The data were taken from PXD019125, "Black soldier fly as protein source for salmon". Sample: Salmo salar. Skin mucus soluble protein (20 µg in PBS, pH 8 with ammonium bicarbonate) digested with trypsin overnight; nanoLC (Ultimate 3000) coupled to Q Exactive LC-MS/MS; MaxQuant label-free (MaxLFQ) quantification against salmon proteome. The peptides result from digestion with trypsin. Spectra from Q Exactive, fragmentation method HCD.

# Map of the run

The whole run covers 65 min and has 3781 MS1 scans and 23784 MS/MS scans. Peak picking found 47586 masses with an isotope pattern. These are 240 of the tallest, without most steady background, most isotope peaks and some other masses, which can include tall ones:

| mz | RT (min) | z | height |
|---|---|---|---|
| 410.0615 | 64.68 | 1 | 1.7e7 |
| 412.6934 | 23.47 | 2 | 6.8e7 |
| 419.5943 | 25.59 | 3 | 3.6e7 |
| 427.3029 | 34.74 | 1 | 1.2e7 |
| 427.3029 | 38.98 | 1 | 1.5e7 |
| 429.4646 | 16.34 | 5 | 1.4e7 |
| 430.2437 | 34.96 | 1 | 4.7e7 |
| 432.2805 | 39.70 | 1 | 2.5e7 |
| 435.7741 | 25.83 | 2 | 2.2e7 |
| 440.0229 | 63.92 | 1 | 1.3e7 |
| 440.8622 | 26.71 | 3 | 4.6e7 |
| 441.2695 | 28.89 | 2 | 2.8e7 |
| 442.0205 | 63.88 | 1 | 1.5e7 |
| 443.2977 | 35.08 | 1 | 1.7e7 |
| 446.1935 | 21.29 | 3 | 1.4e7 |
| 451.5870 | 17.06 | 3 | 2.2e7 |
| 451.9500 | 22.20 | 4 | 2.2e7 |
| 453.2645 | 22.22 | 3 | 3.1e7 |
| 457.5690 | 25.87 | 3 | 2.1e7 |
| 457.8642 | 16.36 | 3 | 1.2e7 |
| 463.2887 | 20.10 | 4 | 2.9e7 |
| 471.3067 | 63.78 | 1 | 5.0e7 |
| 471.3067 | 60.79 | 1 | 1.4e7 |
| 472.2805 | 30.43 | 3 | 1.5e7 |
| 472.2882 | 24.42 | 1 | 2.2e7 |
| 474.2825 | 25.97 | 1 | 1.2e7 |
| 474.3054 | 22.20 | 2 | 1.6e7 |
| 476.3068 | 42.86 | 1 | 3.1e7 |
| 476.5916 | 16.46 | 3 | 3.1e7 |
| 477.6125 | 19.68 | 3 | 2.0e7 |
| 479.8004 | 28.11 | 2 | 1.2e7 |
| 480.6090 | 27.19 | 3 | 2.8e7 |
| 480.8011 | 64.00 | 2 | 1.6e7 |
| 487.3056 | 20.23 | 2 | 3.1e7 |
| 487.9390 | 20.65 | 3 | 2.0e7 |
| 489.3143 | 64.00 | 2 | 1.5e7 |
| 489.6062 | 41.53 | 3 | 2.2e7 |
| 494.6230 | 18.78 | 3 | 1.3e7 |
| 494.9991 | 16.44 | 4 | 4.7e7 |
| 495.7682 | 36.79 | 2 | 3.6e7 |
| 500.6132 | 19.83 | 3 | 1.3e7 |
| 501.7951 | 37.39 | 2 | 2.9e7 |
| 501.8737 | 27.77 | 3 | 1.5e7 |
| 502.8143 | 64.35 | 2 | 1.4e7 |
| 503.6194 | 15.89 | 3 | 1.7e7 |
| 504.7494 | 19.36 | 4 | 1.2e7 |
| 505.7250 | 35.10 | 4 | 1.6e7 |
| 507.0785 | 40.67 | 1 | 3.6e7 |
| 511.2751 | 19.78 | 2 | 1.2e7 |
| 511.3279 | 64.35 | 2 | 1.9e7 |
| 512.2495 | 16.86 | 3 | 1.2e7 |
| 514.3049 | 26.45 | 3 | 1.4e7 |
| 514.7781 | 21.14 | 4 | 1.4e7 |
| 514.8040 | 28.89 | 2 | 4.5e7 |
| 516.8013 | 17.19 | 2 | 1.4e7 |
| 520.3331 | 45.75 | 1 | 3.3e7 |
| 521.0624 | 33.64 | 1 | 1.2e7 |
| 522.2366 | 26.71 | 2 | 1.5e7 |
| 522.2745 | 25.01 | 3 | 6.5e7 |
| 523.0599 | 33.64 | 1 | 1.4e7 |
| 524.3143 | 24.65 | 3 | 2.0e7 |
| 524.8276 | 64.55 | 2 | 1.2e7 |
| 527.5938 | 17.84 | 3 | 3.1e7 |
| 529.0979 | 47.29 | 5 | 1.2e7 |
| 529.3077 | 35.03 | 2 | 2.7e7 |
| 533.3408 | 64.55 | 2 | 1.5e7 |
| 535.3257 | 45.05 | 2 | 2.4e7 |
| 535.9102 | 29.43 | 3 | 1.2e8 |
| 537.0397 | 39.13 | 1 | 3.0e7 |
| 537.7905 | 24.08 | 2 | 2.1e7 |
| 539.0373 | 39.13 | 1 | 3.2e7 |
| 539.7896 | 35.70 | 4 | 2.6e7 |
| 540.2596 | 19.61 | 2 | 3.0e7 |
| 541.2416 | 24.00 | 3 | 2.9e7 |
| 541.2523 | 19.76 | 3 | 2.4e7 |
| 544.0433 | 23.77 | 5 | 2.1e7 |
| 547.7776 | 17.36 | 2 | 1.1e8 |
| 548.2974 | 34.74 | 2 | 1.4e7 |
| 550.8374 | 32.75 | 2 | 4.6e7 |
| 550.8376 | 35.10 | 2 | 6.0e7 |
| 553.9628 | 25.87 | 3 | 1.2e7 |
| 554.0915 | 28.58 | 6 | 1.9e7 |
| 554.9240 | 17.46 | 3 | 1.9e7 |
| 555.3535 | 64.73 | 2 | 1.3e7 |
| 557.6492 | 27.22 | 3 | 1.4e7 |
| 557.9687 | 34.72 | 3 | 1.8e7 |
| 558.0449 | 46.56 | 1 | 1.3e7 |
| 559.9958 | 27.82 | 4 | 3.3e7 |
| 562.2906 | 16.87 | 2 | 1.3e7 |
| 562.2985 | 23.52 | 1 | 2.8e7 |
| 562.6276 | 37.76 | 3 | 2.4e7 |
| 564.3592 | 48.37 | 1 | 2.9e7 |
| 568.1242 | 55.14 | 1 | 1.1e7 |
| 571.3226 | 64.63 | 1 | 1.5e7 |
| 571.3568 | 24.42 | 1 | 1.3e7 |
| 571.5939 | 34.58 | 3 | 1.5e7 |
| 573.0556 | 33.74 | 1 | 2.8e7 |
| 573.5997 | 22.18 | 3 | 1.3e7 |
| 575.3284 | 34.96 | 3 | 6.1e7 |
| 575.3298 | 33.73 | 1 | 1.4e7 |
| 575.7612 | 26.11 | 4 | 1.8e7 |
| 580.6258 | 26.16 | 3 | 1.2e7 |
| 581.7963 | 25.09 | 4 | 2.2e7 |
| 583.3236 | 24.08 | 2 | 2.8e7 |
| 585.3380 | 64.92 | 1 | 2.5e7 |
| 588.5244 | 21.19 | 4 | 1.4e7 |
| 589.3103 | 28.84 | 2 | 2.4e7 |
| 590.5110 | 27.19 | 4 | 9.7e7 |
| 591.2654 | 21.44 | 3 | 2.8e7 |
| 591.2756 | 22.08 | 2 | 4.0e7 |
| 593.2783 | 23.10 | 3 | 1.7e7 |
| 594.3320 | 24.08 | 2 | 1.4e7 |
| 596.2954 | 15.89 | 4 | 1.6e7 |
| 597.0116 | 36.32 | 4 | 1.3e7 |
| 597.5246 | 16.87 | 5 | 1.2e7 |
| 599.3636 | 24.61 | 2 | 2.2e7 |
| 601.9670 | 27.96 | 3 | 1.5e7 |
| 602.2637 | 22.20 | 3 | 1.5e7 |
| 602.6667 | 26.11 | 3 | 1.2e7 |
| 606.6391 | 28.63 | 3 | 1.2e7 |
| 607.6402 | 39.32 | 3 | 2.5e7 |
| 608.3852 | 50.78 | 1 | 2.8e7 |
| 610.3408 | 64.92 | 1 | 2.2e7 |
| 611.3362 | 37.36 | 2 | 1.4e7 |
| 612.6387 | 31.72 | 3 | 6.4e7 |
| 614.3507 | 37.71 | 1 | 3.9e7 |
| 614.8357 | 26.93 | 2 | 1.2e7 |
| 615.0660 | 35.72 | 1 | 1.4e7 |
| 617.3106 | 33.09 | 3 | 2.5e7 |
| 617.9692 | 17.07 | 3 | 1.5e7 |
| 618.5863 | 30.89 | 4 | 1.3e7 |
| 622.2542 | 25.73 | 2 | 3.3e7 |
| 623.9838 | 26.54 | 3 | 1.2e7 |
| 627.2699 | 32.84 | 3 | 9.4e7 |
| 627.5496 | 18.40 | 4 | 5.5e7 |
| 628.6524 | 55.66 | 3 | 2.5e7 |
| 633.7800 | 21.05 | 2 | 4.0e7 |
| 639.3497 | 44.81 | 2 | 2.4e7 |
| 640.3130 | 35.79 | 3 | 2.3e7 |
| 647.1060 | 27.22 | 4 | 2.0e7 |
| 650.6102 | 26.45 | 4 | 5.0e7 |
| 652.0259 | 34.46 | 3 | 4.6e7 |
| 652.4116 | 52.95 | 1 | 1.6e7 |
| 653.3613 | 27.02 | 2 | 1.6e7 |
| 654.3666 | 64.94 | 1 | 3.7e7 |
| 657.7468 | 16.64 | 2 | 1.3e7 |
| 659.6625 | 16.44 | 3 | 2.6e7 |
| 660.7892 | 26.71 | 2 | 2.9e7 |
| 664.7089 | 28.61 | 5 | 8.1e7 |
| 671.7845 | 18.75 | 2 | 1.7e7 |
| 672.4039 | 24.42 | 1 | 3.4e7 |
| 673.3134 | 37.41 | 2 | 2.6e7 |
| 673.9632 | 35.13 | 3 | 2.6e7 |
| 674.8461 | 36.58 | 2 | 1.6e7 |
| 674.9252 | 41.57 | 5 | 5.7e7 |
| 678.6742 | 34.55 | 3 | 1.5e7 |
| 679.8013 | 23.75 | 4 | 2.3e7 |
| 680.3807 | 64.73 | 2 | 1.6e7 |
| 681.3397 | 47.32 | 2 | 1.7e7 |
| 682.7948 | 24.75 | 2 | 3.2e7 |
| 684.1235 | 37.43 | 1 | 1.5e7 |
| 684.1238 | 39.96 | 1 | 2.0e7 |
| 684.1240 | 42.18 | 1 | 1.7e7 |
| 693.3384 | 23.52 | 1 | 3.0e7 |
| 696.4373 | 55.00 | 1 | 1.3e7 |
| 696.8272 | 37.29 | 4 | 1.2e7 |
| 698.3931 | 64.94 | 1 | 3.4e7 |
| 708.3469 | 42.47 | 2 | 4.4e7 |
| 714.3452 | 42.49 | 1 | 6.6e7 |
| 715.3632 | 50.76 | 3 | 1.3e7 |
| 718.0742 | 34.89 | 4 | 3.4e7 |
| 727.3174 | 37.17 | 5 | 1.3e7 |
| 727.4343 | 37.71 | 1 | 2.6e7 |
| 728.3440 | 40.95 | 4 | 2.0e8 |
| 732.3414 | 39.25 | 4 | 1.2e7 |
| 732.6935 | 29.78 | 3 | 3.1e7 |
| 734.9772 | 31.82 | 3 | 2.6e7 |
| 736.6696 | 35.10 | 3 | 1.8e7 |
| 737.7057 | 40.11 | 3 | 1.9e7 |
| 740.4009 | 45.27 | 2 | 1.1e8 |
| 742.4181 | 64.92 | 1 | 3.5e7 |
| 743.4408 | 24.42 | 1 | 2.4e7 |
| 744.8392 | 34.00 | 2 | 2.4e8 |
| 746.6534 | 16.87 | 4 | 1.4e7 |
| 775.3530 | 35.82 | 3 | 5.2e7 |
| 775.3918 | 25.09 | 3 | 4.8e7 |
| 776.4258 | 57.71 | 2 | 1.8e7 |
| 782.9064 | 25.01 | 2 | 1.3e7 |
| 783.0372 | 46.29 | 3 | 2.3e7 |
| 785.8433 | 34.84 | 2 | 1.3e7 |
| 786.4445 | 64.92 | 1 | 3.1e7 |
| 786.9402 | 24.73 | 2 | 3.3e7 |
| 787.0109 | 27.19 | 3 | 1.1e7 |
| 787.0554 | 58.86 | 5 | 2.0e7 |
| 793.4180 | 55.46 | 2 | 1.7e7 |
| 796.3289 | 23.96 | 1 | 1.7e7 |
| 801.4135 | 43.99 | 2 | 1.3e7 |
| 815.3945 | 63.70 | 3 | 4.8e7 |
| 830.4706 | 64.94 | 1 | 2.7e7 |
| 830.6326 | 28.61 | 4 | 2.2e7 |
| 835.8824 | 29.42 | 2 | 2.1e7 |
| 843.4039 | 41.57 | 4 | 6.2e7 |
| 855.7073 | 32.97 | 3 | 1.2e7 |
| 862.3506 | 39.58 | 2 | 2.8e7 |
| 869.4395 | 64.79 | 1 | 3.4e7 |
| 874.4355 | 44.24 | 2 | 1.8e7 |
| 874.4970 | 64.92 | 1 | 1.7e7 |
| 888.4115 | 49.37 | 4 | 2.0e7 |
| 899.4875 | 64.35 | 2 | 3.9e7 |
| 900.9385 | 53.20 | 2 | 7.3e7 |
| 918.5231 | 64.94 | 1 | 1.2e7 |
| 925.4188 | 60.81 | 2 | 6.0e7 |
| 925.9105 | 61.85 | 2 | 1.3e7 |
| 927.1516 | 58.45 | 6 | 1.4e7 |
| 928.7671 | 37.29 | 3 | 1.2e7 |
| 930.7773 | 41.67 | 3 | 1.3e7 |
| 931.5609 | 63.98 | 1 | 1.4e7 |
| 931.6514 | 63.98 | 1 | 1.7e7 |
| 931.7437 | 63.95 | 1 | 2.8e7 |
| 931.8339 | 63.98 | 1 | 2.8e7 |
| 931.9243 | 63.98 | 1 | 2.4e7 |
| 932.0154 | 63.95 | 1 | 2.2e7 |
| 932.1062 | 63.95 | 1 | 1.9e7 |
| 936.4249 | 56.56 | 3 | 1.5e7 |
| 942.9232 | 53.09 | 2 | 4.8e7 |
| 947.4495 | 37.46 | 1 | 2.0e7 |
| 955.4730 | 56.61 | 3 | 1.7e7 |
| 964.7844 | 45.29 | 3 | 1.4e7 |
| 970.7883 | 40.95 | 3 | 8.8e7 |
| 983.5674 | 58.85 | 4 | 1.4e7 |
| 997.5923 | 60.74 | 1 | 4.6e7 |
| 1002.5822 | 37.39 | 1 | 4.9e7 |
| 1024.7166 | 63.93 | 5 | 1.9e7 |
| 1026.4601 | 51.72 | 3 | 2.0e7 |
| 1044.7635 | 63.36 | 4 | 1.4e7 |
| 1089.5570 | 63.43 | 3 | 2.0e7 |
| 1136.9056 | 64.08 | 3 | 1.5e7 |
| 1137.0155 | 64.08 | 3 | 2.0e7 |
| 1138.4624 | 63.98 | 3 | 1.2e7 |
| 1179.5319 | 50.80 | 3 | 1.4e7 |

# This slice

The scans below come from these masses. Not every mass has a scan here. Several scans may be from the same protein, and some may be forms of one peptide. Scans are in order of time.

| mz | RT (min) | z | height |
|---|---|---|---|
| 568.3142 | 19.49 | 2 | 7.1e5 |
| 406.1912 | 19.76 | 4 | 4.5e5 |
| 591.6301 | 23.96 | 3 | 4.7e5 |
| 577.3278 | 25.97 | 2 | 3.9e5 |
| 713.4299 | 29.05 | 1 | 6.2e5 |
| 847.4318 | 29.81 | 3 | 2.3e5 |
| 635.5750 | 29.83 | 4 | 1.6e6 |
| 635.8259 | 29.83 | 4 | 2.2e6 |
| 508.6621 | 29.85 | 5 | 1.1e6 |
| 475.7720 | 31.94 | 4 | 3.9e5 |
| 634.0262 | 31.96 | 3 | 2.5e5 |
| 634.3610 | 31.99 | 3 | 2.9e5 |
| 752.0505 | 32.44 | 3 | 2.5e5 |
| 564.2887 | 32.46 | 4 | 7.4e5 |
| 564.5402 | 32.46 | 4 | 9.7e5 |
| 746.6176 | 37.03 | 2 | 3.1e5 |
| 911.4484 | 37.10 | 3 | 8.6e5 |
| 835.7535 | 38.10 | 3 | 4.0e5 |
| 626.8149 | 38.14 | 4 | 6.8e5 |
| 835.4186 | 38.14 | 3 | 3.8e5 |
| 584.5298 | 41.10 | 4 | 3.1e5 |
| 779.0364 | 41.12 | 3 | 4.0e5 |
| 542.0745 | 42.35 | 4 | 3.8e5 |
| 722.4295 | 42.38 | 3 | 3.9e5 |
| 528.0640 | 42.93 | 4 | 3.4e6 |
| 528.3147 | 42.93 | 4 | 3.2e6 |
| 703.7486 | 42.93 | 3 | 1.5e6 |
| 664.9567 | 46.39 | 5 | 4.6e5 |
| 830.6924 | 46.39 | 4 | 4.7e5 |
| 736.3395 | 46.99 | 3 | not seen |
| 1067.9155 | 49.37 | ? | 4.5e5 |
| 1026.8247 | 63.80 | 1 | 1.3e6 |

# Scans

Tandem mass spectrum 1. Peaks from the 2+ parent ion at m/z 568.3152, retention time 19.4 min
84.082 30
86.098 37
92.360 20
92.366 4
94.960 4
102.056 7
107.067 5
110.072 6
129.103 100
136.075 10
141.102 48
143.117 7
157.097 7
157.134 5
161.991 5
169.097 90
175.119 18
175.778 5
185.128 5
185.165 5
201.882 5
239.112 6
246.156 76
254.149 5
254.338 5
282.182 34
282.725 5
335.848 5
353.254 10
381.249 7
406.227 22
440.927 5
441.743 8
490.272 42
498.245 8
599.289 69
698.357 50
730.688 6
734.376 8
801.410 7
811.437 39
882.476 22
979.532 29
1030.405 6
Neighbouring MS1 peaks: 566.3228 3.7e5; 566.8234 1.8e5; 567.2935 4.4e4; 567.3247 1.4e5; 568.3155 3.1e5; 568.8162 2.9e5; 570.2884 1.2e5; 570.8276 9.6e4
Putative peptide: GVPALVTHDAR [99%]
Fragment assignments:
mz,ion
86.098,imm L/I
110.072,imm H
129.103,a2
141.102,internal PA-CO
157.097,b2
157.134,internal AL-CO
169.097,internal PA
175.119,y1
185.128,internal AL
239.112,internal TH
246.156,y2
254.149,b3
282.182,internal PAL
381.249,internal VPAL
406.227,y7++
441.743,y8++
490.272,y9++
498.245,y4
599.289,y5
698.357,y6
811.437,y7
882.476,y8
979.532,y9

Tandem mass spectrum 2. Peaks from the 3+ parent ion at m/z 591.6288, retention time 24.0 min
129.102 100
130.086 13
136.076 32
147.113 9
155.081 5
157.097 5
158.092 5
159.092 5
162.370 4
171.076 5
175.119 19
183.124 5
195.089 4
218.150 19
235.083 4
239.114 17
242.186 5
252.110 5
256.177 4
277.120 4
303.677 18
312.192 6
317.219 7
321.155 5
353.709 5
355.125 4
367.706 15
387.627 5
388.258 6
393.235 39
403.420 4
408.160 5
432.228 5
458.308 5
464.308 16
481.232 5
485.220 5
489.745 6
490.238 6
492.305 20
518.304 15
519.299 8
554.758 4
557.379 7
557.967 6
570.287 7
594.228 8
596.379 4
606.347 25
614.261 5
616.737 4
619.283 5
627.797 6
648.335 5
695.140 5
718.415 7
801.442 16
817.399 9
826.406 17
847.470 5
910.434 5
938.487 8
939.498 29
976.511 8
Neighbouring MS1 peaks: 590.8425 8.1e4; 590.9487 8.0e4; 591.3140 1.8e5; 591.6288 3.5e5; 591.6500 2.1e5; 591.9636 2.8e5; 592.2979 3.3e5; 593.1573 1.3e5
Putative peptide: RVHVNQEDFEMAVAK [99%]
Fragment assignments:
mz,ion
129.102,y1-H2O
130.086,y1-NH3
147.113,y1
218.150,y2
256.177,b2
303.677,b5++
317.219,y3
367.706,b6++
388.258,y4
393.235,b3
408.160,internal FEM
432.228,b7++
464.308,a4
481.232,b8-NH3++
489.745,b8++
492.305,b4
519.299,y5
554.758,b9-NH3++
606.347,b5
619.283,b10-NH3++
627.797,b10++
648.335,y6
910.434,y8

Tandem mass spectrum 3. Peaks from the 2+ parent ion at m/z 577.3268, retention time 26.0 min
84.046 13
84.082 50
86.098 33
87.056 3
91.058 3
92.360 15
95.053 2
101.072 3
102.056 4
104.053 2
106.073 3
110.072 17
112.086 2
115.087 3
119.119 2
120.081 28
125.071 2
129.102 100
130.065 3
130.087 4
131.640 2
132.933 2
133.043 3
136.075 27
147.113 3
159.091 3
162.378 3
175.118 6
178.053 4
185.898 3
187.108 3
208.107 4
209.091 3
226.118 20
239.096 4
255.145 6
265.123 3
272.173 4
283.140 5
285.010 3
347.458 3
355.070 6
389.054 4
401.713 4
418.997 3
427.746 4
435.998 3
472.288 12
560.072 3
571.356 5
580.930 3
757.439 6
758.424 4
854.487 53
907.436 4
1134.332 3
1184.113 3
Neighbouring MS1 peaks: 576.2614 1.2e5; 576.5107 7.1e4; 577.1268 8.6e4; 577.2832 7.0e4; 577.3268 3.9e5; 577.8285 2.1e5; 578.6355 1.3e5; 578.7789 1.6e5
Putative peptide: GNKPWVSLPR [99%]
Fragment assignments:
mz,ion
84.082,imm K-NH3
86.098,imm L/I
87.056,imm N
112.086,imm R-NH3
159.091,imm W
175.118,y1
255.145,y2-NH3
272.173,y2
283.140,b3-NH3
427.746,y7++
472.288,y4
571.356,y5
757.439,y6
854.487,y7

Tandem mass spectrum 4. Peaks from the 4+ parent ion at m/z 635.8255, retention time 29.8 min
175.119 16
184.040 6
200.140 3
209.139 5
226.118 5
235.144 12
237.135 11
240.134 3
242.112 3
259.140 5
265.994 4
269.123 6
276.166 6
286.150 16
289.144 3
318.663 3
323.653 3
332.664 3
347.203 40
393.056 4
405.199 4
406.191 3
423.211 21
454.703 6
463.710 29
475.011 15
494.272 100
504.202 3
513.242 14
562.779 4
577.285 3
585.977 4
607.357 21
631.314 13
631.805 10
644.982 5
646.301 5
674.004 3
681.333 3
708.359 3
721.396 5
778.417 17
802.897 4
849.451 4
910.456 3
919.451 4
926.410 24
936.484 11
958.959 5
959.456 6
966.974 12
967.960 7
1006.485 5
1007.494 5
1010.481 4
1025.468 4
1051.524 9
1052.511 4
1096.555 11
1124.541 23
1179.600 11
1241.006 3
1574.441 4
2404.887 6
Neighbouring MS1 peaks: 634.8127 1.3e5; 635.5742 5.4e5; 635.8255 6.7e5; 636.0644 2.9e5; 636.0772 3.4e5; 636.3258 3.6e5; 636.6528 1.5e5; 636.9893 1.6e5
Putative peptide: ERHPGSFDVVHVKDSAGNIFATR at M+1 [99%]
Fragment assignments:
mz,ion
175.119,y1
209.139,internal VH-CO
237.135,internal VH
242.112,internal PGS
259.140,y2-NH3
269.123,b2-NH3
276.166,y2
286.150,b2
289.144,b5++
323.653,b6-H2O++
332.664,b6++
347.203,y3
405.199,b3-H2O
406.191,b7++
423.211,b3
454.703,b8-H2O++
463.710,b8++
494.272,y4
513.242,b9++
562.779,b10++
577.285,b5
607.357,y5
631.314,b11++
644.982,b18+++
646.301,b6-H2O
674.004,y19+++
708.359,y13++
721.396,y6
778.417,y7
849.451,y8
919.451,y9-NH3
926.410,b8
936.484,y9
966.974,b18++
1025.468,b9
1051.524,y10
1096.555,a10
1124.541,b10
1179.600,y11

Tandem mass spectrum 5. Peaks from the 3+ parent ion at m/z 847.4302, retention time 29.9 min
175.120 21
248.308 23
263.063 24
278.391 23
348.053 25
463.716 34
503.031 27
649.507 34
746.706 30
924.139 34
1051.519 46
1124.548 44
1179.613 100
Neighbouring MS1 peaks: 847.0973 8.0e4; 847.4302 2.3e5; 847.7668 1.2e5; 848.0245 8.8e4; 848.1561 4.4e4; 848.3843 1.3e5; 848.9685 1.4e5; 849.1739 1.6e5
Putative peptide: ERHPGSFDVVHVKDSAGNIFATR at M+1 [60%]
Fragment assignments:
mz,ion
175.120,y1
463.716,b8++
1051.519,y10
1124.548,b10
1179.613,y11

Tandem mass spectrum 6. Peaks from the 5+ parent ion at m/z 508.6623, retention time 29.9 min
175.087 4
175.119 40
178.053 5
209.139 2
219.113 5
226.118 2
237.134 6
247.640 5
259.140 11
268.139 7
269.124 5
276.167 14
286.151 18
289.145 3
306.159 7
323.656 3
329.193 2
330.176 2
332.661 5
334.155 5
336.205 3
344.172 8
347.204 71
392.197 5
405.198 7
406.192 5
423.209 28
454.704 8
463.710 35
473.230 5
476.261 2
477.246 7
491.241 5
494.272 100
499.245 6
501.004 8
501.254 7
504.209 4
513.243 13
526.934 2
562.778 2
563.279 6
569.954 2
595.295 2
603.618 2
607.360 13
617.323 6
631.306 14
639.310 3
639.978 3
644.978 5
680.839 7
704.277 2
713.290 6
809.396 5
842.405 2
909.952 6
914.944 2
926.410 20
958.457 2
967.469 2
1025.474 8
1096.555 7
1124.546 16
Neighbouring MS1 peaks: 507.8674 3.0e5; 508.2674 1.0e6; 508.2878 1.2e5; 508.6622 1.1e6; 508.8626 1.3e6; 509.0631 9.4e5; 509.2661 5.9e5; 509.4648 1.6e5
Putative peptide: ERHPGSFDVVHVKDSAGNIFATR [99%]
Fragment assignments:
mz,ion
175.119,y1
209.139,internal VH-CO
219.113,internal FA
237.134,internal VH
247.640,y4++
259.140,y2-NH3
268.139,b2-H2O
269.124,b2-NH3
276.167,y2
286.151,b2
289.145,b5++
323.656,b6-H2O++
329.193,y3-H2O
330.176,y3-NH3
332.661,b6++
336.205,internal VVH
347.204,y3
405.198,b3-H2O
406.192,b7++
423.209,b3
454.704,b8-H2O++
463.710,b8++
476.261,y4-H2O
477.246,y4-NH3
494.272,y4
504.209,internal PGSFD
513.243,b9++
562.778,b10++
607.360,y5
631.306,b11++
644.978,b18+++
680.839,b12++
909.952,b17++
926.410,b8
958.457,b18-NH3++
1025.474,b9
1096.555,a10
1124.546,b10

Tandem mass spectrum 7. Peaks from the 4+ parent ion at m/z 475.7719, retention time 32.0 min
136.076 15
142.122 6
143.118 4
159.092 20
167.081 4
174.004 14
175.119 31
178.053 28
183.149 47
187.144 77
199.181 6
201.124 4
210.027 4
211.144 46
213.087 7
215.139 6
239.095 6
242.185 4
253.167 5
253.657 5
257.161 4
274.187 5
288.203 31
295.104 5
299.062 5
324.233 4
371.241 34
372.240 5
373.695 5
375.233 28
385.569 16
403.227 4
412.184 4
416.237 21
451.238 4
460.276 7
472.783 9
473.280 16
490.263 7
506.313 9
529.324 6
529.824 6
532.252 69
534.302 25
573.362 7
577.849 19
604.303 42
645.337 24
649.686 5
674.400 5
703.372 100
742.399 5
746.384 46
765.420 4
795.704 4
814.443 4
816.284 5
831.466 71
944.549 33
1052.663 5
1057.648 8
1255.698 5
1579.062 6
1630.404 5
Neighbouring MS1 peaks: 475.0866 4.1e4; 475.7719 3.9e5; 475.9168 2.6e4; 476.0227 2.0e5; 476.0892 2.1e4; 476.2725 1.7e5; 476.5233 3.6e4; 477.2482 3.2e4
Putative peptide: TIRYPDPLIKVNDTVR [99%]
Fragment assignments:
mz,ion
136.076,imm Y
175.119,y1
183.149,internal PL-CO
187.144,a2
201.124,internal TV
211.144,internal PL
213.087,internal PD
215.139,b2
242.185,internal IK
257.161,y2-NH3
274.187,y2
371.241,b3
373.695,b6++
375.233,y3
385.569,y10+++
416.237,y7++
472.783,y8++
490.263,y4
529.324,y9++
529.824,y9++ isotope
532.252,internal RYPD
534.302,b4
577.849,y10++
604.303,y5
703.372,y6
746.384,b6
765.420,y13++
814.443,y7-NH3
831.466,y7
944.549,y8
1057.648,y9

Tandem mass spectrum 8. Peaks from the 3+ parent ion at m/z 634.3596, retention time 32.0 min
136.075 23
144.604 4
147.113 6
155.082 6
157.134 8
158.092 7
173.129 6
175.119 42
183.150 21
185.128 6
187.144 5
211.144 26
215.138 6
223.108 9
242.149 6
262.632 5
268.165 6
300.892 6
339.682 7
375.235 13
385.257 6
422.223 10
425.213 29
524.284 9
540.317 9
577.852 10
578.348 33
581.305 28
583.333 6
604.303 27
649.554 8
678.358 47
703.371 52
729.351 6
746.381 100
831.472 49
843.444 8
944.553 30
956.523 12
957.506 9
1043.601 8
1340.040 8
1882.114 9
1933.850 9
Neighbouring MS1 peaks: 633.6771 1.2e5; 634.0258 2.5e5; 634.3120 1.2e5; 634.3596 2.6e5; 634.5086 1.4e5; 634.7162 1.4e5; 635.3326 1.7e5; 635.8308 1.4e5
Putative peptide: TIRYPDPLIKVNDTVR at M+1 [99%]
Fragment assignments:
mz,ion
136.075,imm Y
158.092,y1-NH3
175.119,y1
183.150,internal PL-CO
187.144,a2
211.144,internal PL
215.138,b2
375.235,y3
422.223,b7++
577.852,y10++
578.348,y10++ isotope
604.303,y5
703.371,y6
729.351,b6-NH3
746.381,b6
831.472,y7
843.444,b7
944.553,y8
956.523,b8

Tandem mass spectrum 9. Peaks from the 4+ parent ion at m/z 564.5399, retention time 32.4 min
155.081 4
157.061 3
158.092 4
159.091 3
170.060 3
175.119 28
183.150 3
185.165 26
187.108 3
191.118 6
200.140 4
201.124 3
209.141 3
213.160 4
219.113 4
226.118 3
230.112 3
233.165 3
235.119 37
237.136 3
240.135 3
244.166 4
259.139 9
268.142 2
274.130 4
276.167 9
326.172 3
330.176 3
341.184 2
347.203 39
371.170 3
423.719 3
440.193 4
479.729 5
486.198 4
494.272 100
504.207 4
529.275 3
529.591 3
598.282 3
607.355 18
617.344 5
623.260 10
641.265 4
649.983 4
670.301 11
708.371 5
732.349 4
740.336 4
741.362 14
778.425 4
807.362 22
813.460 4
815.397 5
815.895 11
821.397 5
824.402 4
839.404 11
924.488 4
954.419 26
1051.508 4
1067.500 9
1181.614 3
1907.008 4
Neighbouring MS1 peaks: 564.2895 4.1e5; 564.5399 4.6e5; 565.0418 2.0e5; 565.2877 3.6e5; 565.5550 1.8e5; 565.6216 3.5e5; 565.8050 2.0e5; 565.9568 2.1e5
Putative peptide: HPGSFDVVHVKDSAGNIFATR at M+1 [99%]
Fragment assignments:
mz,ion
155.081,internal PG
158.092,y1-NH3
175.119,y1
191.118,internal FA-CO
209.141,internal VH-CO
219.113,internal FA
235.119,b2
237.136,internal VH
259.139,y2-NH3
274.130,b3-H2O
276.167,y2
330.176,y3-NH3
347.203,y3
479.729,b9-H2O++
494.272,y4
504.207,internal PGSFD
607.355,y5
623.260,b6-H2O
641.265,b6
708.371,y13++
740.336,b7
778.425,y7
815.397,b16-H2O++
815.895,b16-H2O++ isotope
821.397,b8-H2O
824.402,b16++
839.404,b8
1051.508,y10

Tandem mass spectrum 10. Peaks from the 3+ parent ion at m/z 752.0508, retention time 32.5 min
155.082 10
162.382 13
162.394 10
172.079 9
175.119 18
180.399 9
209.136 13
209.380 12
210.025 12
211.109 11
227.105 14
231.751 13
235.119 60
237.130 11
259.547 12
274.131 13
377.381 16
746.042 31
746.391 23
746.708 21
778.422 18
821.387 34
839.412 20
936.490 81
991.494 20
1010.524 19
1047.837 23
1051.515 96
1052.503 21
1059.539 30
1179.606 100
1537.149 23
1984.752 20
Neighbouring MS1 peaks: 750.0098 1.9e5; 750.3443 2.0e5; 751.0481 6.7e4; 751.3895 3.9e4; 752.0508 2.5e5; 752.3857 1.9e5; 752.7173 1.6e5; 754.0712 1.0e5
Putative peptide: HPGSFDVVHVKDSAGNIFATR [90%]
Fragment assignments:
mz,ion
155.082,internal PG
175.119,y1
235.119,b2
274.131,b3-H2O
746.042,prec-H2O+++
778.422,y7
821.387,b8-H2O
839.412,b8
936.490,y9
1010.524,y19++
1051.515,y10
1179.606,y11

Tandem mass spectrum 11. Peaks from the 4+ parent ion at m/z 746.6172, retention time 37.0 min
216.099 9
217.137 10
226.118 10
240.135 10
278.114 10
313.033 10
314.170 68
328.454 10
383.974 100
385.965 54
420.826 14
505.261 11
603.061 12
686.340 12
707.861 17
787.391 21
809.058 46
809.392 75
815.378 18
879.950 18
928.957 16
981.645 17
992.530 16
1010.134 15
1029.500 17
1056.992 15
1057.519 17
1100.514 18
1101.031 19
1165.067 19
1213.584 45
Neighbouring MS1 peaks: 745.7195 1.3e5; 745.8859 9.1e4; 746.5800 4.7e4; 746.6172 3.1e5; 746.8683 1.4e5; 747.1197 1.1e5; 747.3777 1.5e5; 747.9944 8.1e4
Putative peptide: unknown

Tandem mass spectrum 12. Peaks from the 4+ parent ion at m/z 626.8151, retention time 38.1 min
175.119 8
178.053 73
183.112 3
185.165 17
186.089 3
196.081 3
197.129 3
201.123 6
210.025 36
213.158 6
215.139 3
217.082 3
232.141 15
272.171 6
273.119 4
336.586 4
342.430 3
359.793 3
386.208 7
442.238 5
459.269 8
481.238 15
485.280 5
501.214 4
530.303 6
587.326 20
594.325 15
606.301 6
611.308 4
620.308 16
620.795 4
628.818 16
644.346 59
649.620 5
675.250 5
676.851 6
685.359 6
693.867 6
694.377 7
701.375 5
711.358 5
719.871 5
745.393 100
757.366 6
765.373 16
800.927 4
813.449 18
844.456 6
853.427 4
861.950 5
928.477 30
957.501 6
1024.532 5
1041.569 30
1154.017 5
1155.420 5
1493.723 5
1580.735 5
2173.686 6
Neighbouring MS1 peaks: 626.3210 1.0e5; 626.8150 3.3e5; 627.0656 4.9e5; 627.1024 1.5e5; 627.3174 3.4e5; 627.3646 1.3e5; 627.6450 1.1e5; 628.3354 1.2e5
Putative peptide: ITEHIKFDTGNLC[Carbamidomethyl]MVTGGANLGR [99%]
Fragment assignments:
mz,ion
175.119,y1
183.112,internal VT-H2O
186.089,internal AN
197.129,b2-H2O
201.123,internal VT
215.139,b2
217.082,internal DT
232.141,y2
273.119,internal TGN
442.238,y4-NH3
459.269,y4
481.238,b4
530.303,y5
587.326,y6
594.325,b5
620.308,b11-NH3++
628.818,b11++
644.346,y7
676.851,b12-NH3++
685.359,b12++
745.393,y8
765.373,b13++
844.456,y9
957.501,y10-H2O

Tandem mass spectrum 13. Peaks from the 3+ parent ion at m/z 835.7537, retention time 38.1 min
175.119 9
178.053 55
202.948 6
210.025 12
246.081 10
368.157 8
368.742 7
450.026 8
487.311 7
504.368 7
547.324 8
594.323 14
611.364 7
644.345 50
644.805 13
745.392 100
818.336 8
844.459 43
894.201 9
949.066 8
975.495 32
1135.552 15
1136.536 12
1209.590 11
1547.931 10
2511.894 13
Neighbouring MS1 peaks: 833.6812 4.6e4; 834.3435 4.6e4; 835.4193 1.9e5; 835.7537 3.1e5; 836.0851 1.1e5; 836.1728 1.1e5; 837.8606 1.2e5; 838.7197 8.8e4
Putative peptide: ITEHIKFDTGNLC[Carbamidomethyl]MVTGGANLGR at M+1 [90%]
Fragment assignments:
mz,ion
175.119,y1
368.157,internal TEH
594.323,b5
644.345,y7
745.392,y8
844.459,y9
975.495,y10
1136.536,y21-H2O++

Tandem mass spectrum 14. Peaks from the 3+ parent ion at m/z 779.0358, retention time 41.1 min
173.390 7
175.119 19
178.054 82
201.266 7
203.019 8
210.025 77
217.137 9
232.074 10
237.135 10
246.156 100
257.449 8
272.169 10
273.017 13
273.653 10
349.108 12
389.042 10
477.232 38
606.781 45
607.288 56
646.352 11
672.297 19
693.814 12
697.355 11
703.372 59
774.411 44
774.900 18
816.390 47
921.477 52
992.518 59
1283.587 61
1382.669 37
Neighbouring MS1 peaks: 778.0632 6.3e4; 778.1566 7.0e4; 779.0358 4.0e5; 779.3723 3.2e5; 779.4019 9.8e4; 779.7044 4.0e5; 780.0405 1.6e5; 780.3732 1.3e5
Putative peptide: KIC[Carbamidomethyl]ALDDHVC[Carbamidomethyl]MAFAGLTADAR [99%]
Fragment assignments:
mz,ion
175.119,y1
232.074,internal C[Carbamidomethyl]A
237.135,b4++
246.156,y2
477.232,b8++
606.781,b10++
607.288,b10++ isotope
646.352,y6
672.297,b11++
703.372,y7
774.411,y8
816.390,b7
921.477,y9
992.518,y10
1283.587,y12
1382.669,y13

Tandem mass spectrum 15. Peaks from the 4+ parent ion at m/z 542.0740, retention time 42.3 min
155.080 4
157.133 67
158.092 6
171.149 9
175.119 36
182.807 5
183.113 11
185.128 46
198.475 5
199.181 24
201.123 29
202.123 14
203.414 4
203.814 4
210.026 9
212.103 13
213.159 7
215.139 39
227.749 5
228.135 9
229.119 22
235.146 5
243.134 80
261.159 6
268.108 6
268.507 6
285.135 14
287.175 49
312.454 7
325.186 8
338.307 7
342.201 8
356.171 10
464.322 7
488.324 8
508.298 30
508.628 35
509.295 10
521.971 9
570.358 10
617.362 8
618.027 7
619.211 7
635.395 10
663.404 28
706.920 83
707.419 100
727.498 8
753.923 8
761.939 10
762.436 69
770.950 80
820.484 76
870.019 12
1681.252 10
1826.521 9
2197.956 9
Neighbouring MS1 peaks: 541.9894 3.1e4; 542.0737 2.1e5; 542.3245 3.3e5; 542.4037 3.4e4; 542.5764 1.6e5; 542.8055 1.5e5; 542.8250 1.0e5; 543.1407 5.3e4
Putative peptide: ALLEVVQSGGKNIELAVIRR [90%]
Fragment assignments:
mz,ion
157.133,a2
158.092,y1-NH3
175.119,y1
185.128,b2
201.123,internal EV-CO
213.159,internal VI
215.139,internal LE-CO
228.135,internal VQ
229.119,internal EV
243.134,internal LE
342.201,internal LEV
663.404,y12++
706.920,y13++
707.419,y13++ isotope
727.498,y6
761.939,y14-H2O++
762.436,y14-NH3++
770.950,y14++
820.484,y15++
870.019,y16++

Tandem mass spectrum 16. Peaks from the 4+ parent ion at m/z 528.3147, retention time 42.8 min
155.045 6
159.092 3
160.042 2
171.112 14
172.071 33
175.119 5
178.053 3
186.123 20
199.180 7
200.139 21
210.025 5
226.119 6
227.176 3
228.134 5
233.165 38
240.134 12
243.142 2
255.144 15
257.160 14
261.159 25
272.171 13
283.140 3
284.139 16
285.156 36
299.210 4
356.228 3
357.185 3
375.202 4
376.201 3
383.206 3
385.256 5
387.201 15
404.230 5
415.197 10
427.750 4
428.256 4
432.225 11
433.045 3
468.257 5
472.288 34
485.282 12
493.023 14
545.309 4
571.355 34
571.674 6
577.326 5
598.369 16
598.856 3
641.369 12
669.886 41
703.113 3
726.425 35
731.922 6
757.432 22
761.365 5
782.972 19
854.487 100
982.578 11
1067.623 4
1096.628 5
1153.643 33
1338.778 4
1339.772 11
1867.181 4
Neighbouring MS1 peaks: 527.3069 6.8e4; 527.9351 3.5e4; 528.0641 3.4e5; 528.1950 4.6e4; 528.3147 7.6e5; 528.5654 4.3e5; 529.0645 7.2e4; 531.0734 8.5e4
Putative peptide: LGNIFIIGKGNKPWVSLPR at M+1 [98%]
Fragment assignments:
mz,ion
159.092,imm W
171.112,b2
172.071,internal GN
175.119,y1
186.123,internal GK
199.180,internal II-CO
227.176,internal II
228.134,y4-NH3++
233.165,internal IF-CO
255.144,y2-NH3
257.160,a3
261.159,internal IF
272.171,y2
284.139,internal PW
285.156,b3
299.210,internal IGK
356.228,internal IGKG
357.185,internal GKGN
375.202,internal NIF
383.206,internal PWV
385.256,y3
427.750,y7++
432.225,internal GNIF
472.288,y4
545.309,b5
571.355,y5
577.326,y10++
641.369,y11++
669.886,y12++
726.425,y13++
757.432,y6
782.972,y14++
854.487,y7
982.578,y8
1096.628,y9
1153.643,y10
1338.778,y12
1339.772,y12 isotope

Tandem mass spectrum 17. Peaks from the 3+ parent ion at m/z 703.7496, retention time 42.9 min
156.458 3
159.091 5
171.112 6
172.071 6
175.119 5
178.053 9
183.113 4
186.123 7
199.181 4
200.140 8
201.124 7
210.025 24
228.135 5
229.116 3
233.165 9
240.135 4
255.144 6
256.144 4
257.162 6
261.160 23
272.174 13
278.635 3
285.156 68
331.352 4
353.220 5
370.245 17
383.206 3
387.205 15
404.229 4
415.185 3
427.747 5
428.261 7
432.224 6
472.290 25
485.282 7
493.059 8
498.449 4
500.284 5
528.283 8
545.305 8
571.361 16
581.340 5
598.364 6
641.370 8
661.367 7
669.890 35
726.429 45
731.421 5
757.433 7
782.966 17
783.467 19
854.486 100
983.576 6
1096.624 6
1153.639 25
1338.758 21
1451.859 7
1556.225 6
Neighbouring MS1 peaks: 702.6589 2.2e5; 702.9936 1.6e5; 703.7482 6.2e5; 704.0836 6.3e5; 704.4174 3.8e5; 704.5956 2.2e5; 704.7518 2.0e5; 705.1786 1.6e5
Relative to scan 3, this peptide measures about 955.59 Da heavier. Recurring here: that scan's y1, y2, y4, y5, y6, y7 and y7++.
Putative peptide: LGNIFIIGKGNKPWVSLPR [98%]
Fragment assignments:
mz,ion
159.091,imm W
171.112,b2
172.071,internal GN
175.119,y1
183.113,internal SL-H2O
186.123,internal GK
201.124,internal SL
228.135,y4-NH3++
233.165,internal IF-CO
255.144,y2-NH3
257.162,a3
261.160,internal IF
272.174,y2
285.156,b3
383.206,internal PWV
427.747,y7++
428.261,internal KGNK
432.224,internal GNIF
472.290,y4
528.283,b5-NH3
545.305,b5
571.361,y5
641.370,y11++
661.367,y12-NH3++
669.890,y12++
726.429,y13++
757.433,y6
782.966,y14++
783.467,y14++ isotope
854.486,y7
1096.624,y9
1153.639,y10
1338.758,y12
1451.859,y13

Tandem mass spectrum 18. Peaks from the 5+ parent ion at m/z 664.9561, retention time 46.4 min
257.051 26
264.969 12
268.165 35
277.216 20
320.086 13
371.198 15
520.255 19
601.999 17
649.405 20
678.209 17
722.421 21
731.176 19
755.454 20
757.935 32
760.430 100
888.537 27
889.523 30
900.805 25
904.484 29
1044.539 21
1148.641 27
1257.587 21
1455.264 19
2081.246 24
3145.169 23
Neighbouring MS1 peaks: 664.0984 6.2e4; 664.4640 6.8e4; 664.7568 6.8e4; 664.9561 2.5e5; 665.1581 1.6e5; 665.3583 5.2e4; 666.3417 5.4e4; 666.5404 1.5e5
Putative peptide: AITVFSPDGHLFQVEYAQEAVKKGSTAVGIR at M+2 [60%]
Fragment assignments:
mz,ion
268.165,b3-H2O
520.255,internal PDGHL
722.421,y14++
757.935,y15++
760.430,y8
888.537,y9
900.805,y25+++

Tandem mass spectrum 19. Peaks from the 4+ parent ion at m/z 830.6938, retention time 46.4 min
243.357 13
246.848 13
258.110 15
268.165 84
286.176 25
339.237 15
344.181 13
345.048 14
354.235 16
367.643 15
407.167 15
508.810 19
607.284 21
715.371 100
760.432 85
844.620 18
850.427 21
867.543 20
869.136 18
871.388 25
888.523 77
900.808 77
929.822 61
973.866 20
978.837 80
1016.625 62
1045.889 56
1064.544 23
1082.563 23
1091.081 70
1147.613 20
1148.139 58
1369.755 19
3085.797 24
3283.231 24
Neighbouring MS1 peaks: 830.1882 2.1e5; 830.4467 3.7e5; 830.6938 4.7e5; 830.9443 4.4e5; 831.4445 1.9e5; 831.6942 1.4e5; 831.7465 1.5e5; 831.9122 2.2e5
Putative peptide: AITVFSPDGHLFQVEYAQEAVKKGSTAVGIR at M+1 [90%]
Fragment assignments:
mz,ion
258.110,internal QE
268.165,b3-H2O
286.176,b3
407.167,internal PDGH
508.810,y10++
760.432,y8
888.523,y9
900.808,y25+++
929.822,y26+++
978.837,y27+++
1016.625,y10
1082.563,y20-NH3++
1091.081,y20++
1147.613,y21++

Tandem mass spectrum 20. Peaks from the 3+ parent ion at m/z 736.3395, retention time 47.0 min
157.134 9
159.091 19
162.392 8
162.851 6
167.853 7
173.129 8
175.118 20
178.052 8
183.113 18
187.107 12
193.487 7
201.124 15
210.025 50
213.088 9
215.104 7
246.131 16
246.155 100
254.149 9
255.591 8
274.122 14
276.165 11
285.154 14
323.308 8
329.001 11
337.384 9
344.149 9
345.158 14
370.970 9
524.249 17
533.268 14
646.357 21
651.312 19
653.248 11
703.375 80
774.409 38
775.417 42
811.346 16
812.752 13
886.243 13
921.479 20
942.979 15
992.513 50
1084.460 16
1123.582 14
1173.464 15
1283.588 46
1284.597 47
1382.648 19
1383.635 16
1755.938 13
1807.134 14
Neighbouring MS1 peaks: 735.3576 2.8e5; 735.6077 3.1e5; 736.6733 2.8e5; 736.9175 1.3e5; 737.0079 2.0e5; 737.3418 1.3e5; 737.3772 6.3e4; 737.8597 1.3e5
Against scan 14, the neutral mass is about 128.09 Da lighter. Shared peaks include scan 14's y2, y6, y7, y8, y9, y10, y12 and y13.
Putative peptide: IC[Carbamidomethyl]ALDDHVC[Carbamidomethyl]MAFAGLTADAR [99%]
Fragment assignments:
mz,ion
175.118,y1
246.131,a2
246.155,y2
274.122,b2
345.158,b3
533.268,y5
646.357,y6
703.375,y7
774.409,y8
921.479,y9
992.513,y10
1084.460,b9
1283.588,y12
1284.597,y12 isotope
1382.648,y13

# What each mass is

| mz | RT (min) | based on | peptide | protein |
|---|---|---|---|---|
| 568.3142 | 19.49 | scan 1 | GVPALVTHDAR | rs4 |
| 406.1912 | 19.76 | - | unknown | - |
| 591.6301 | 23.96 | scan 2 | RVHVNQEDFEMAVAK | psmc5 |
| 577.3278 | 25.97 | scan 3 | GNKPWVSLPR | rs4 |
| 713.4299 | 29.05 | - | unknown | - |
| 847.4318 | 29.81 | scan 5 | ERHPGSFDVVHVKDSAGNIFATR at M+1 (uncertain) | rs4, if the peptide is right |
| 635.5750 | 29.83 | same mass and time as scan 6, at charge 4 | ERHPGSFDVVHVKDSAGNIFATR | rs4 |
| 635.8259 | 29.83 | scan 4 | ERHPGSFDVVHVKDSAGNIFATR at M+1 | rs4 |
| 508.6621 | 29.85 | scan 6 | ERHPGSFDVVHVKDSAGNIFATR | rs4 |
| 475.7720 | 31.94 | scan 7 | TIRYPDPLIKVNDTVR | rs4 |
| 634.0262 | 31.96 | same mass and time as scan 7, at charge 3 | TIRYPDPLIKVNDTVR | rs4 |
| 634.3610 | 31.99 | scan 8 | TIRYPDPLIKVNDTVR at M+1 | rs4 |
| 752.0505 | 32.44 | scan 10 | HPGSFDVVHVKDSAGNIFATR | rs4 |
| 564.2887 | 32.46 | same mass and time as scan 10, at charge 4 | HPGSFDVVHVKDSAGNIFATR | rs4 |
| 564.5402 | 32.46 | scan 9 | HPGSFDVVHVKDSAGNIFATR at M+1 | rs4 |
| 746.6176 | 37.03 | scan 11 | unknown | - |
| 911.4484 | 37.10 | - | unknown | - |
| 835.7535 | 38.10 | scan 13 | ITEHIKFDTGNLC[Carbamidomethyl]MVTGGANLGR at M+1 | rs4 |
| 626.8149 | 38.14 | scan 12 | ITEHIKFDTGNLC[Carbamidomethyl]MVTGGANLGR | rs4 |
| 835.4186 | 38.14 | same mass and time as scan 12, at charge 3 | ITEHIKFDTGNLC[Carbamidomethyl]MVTGGANLGR | rs4 |
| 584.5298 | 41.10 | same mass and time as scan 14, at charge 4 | KIC[Carbamidomethyl]ALDDHVC[Carbamidomethyl]MAFAGLTADAR | PSA7 |
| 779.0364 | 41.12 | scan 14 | KIC[Carbamidomethyl]ALDDHVC[Carbamidomethyl]MAFAGLTADAR | PSA7 |
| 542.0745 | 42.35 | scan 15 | ALLEVVQSGGKNIELAVIRR | PSA7 |
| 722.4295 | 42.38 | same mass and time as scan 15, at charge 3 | ALLEVVQSGGKNIELAVIRR | PSA7 |
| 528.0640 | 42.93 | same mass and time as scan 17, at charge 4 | LGNIFIIGKGNKPWVSLPR | rs4 |
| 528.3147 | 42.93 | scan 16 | LGNIFIIGKGNKPWVSLPR at M+1 | rs4 |
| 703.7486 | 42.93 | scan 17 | LGNIFIIGKGNKPWVSLPR | rs4 |
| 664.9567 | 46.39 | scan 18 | AITVFSPDGHLFQVEYAQEAVKKGSTAVGIR at M+2 (uncertain) | PSA7, if the peptide is right |
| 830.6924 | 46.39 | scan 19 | AITVFSPDGHLFQVEYAQEAVKKGSTAVGIR at M+1 | PSA7 |
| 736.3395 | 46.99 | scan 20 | IC[Carbamidomethyl]ALDDHVC[Carbamidomethyl]MAFAGLTADAR | PSA7 |
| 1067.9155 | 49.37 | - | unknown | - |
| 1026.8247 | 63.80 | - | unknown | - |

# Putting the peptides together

- Scans 1, 3, 4, 6, 7, 8, 9, 10, 12, 13, 16 and 17: 7 peptides of 40S ribosomal protein S4 (rs4, M4V3H0). These scans cover residues 135-161, 169-191 and 199-240 of its 263 residues. Scan 5 may belong here too.
- Scans 14, 15, 19 and 20: 4 peptides of Proteasome subunit alpha type (PSA7, B5DGU6). These scans cover residues 8-38, 63-83 and 196-215 of its 251 residues. Scan 18 may belong here too.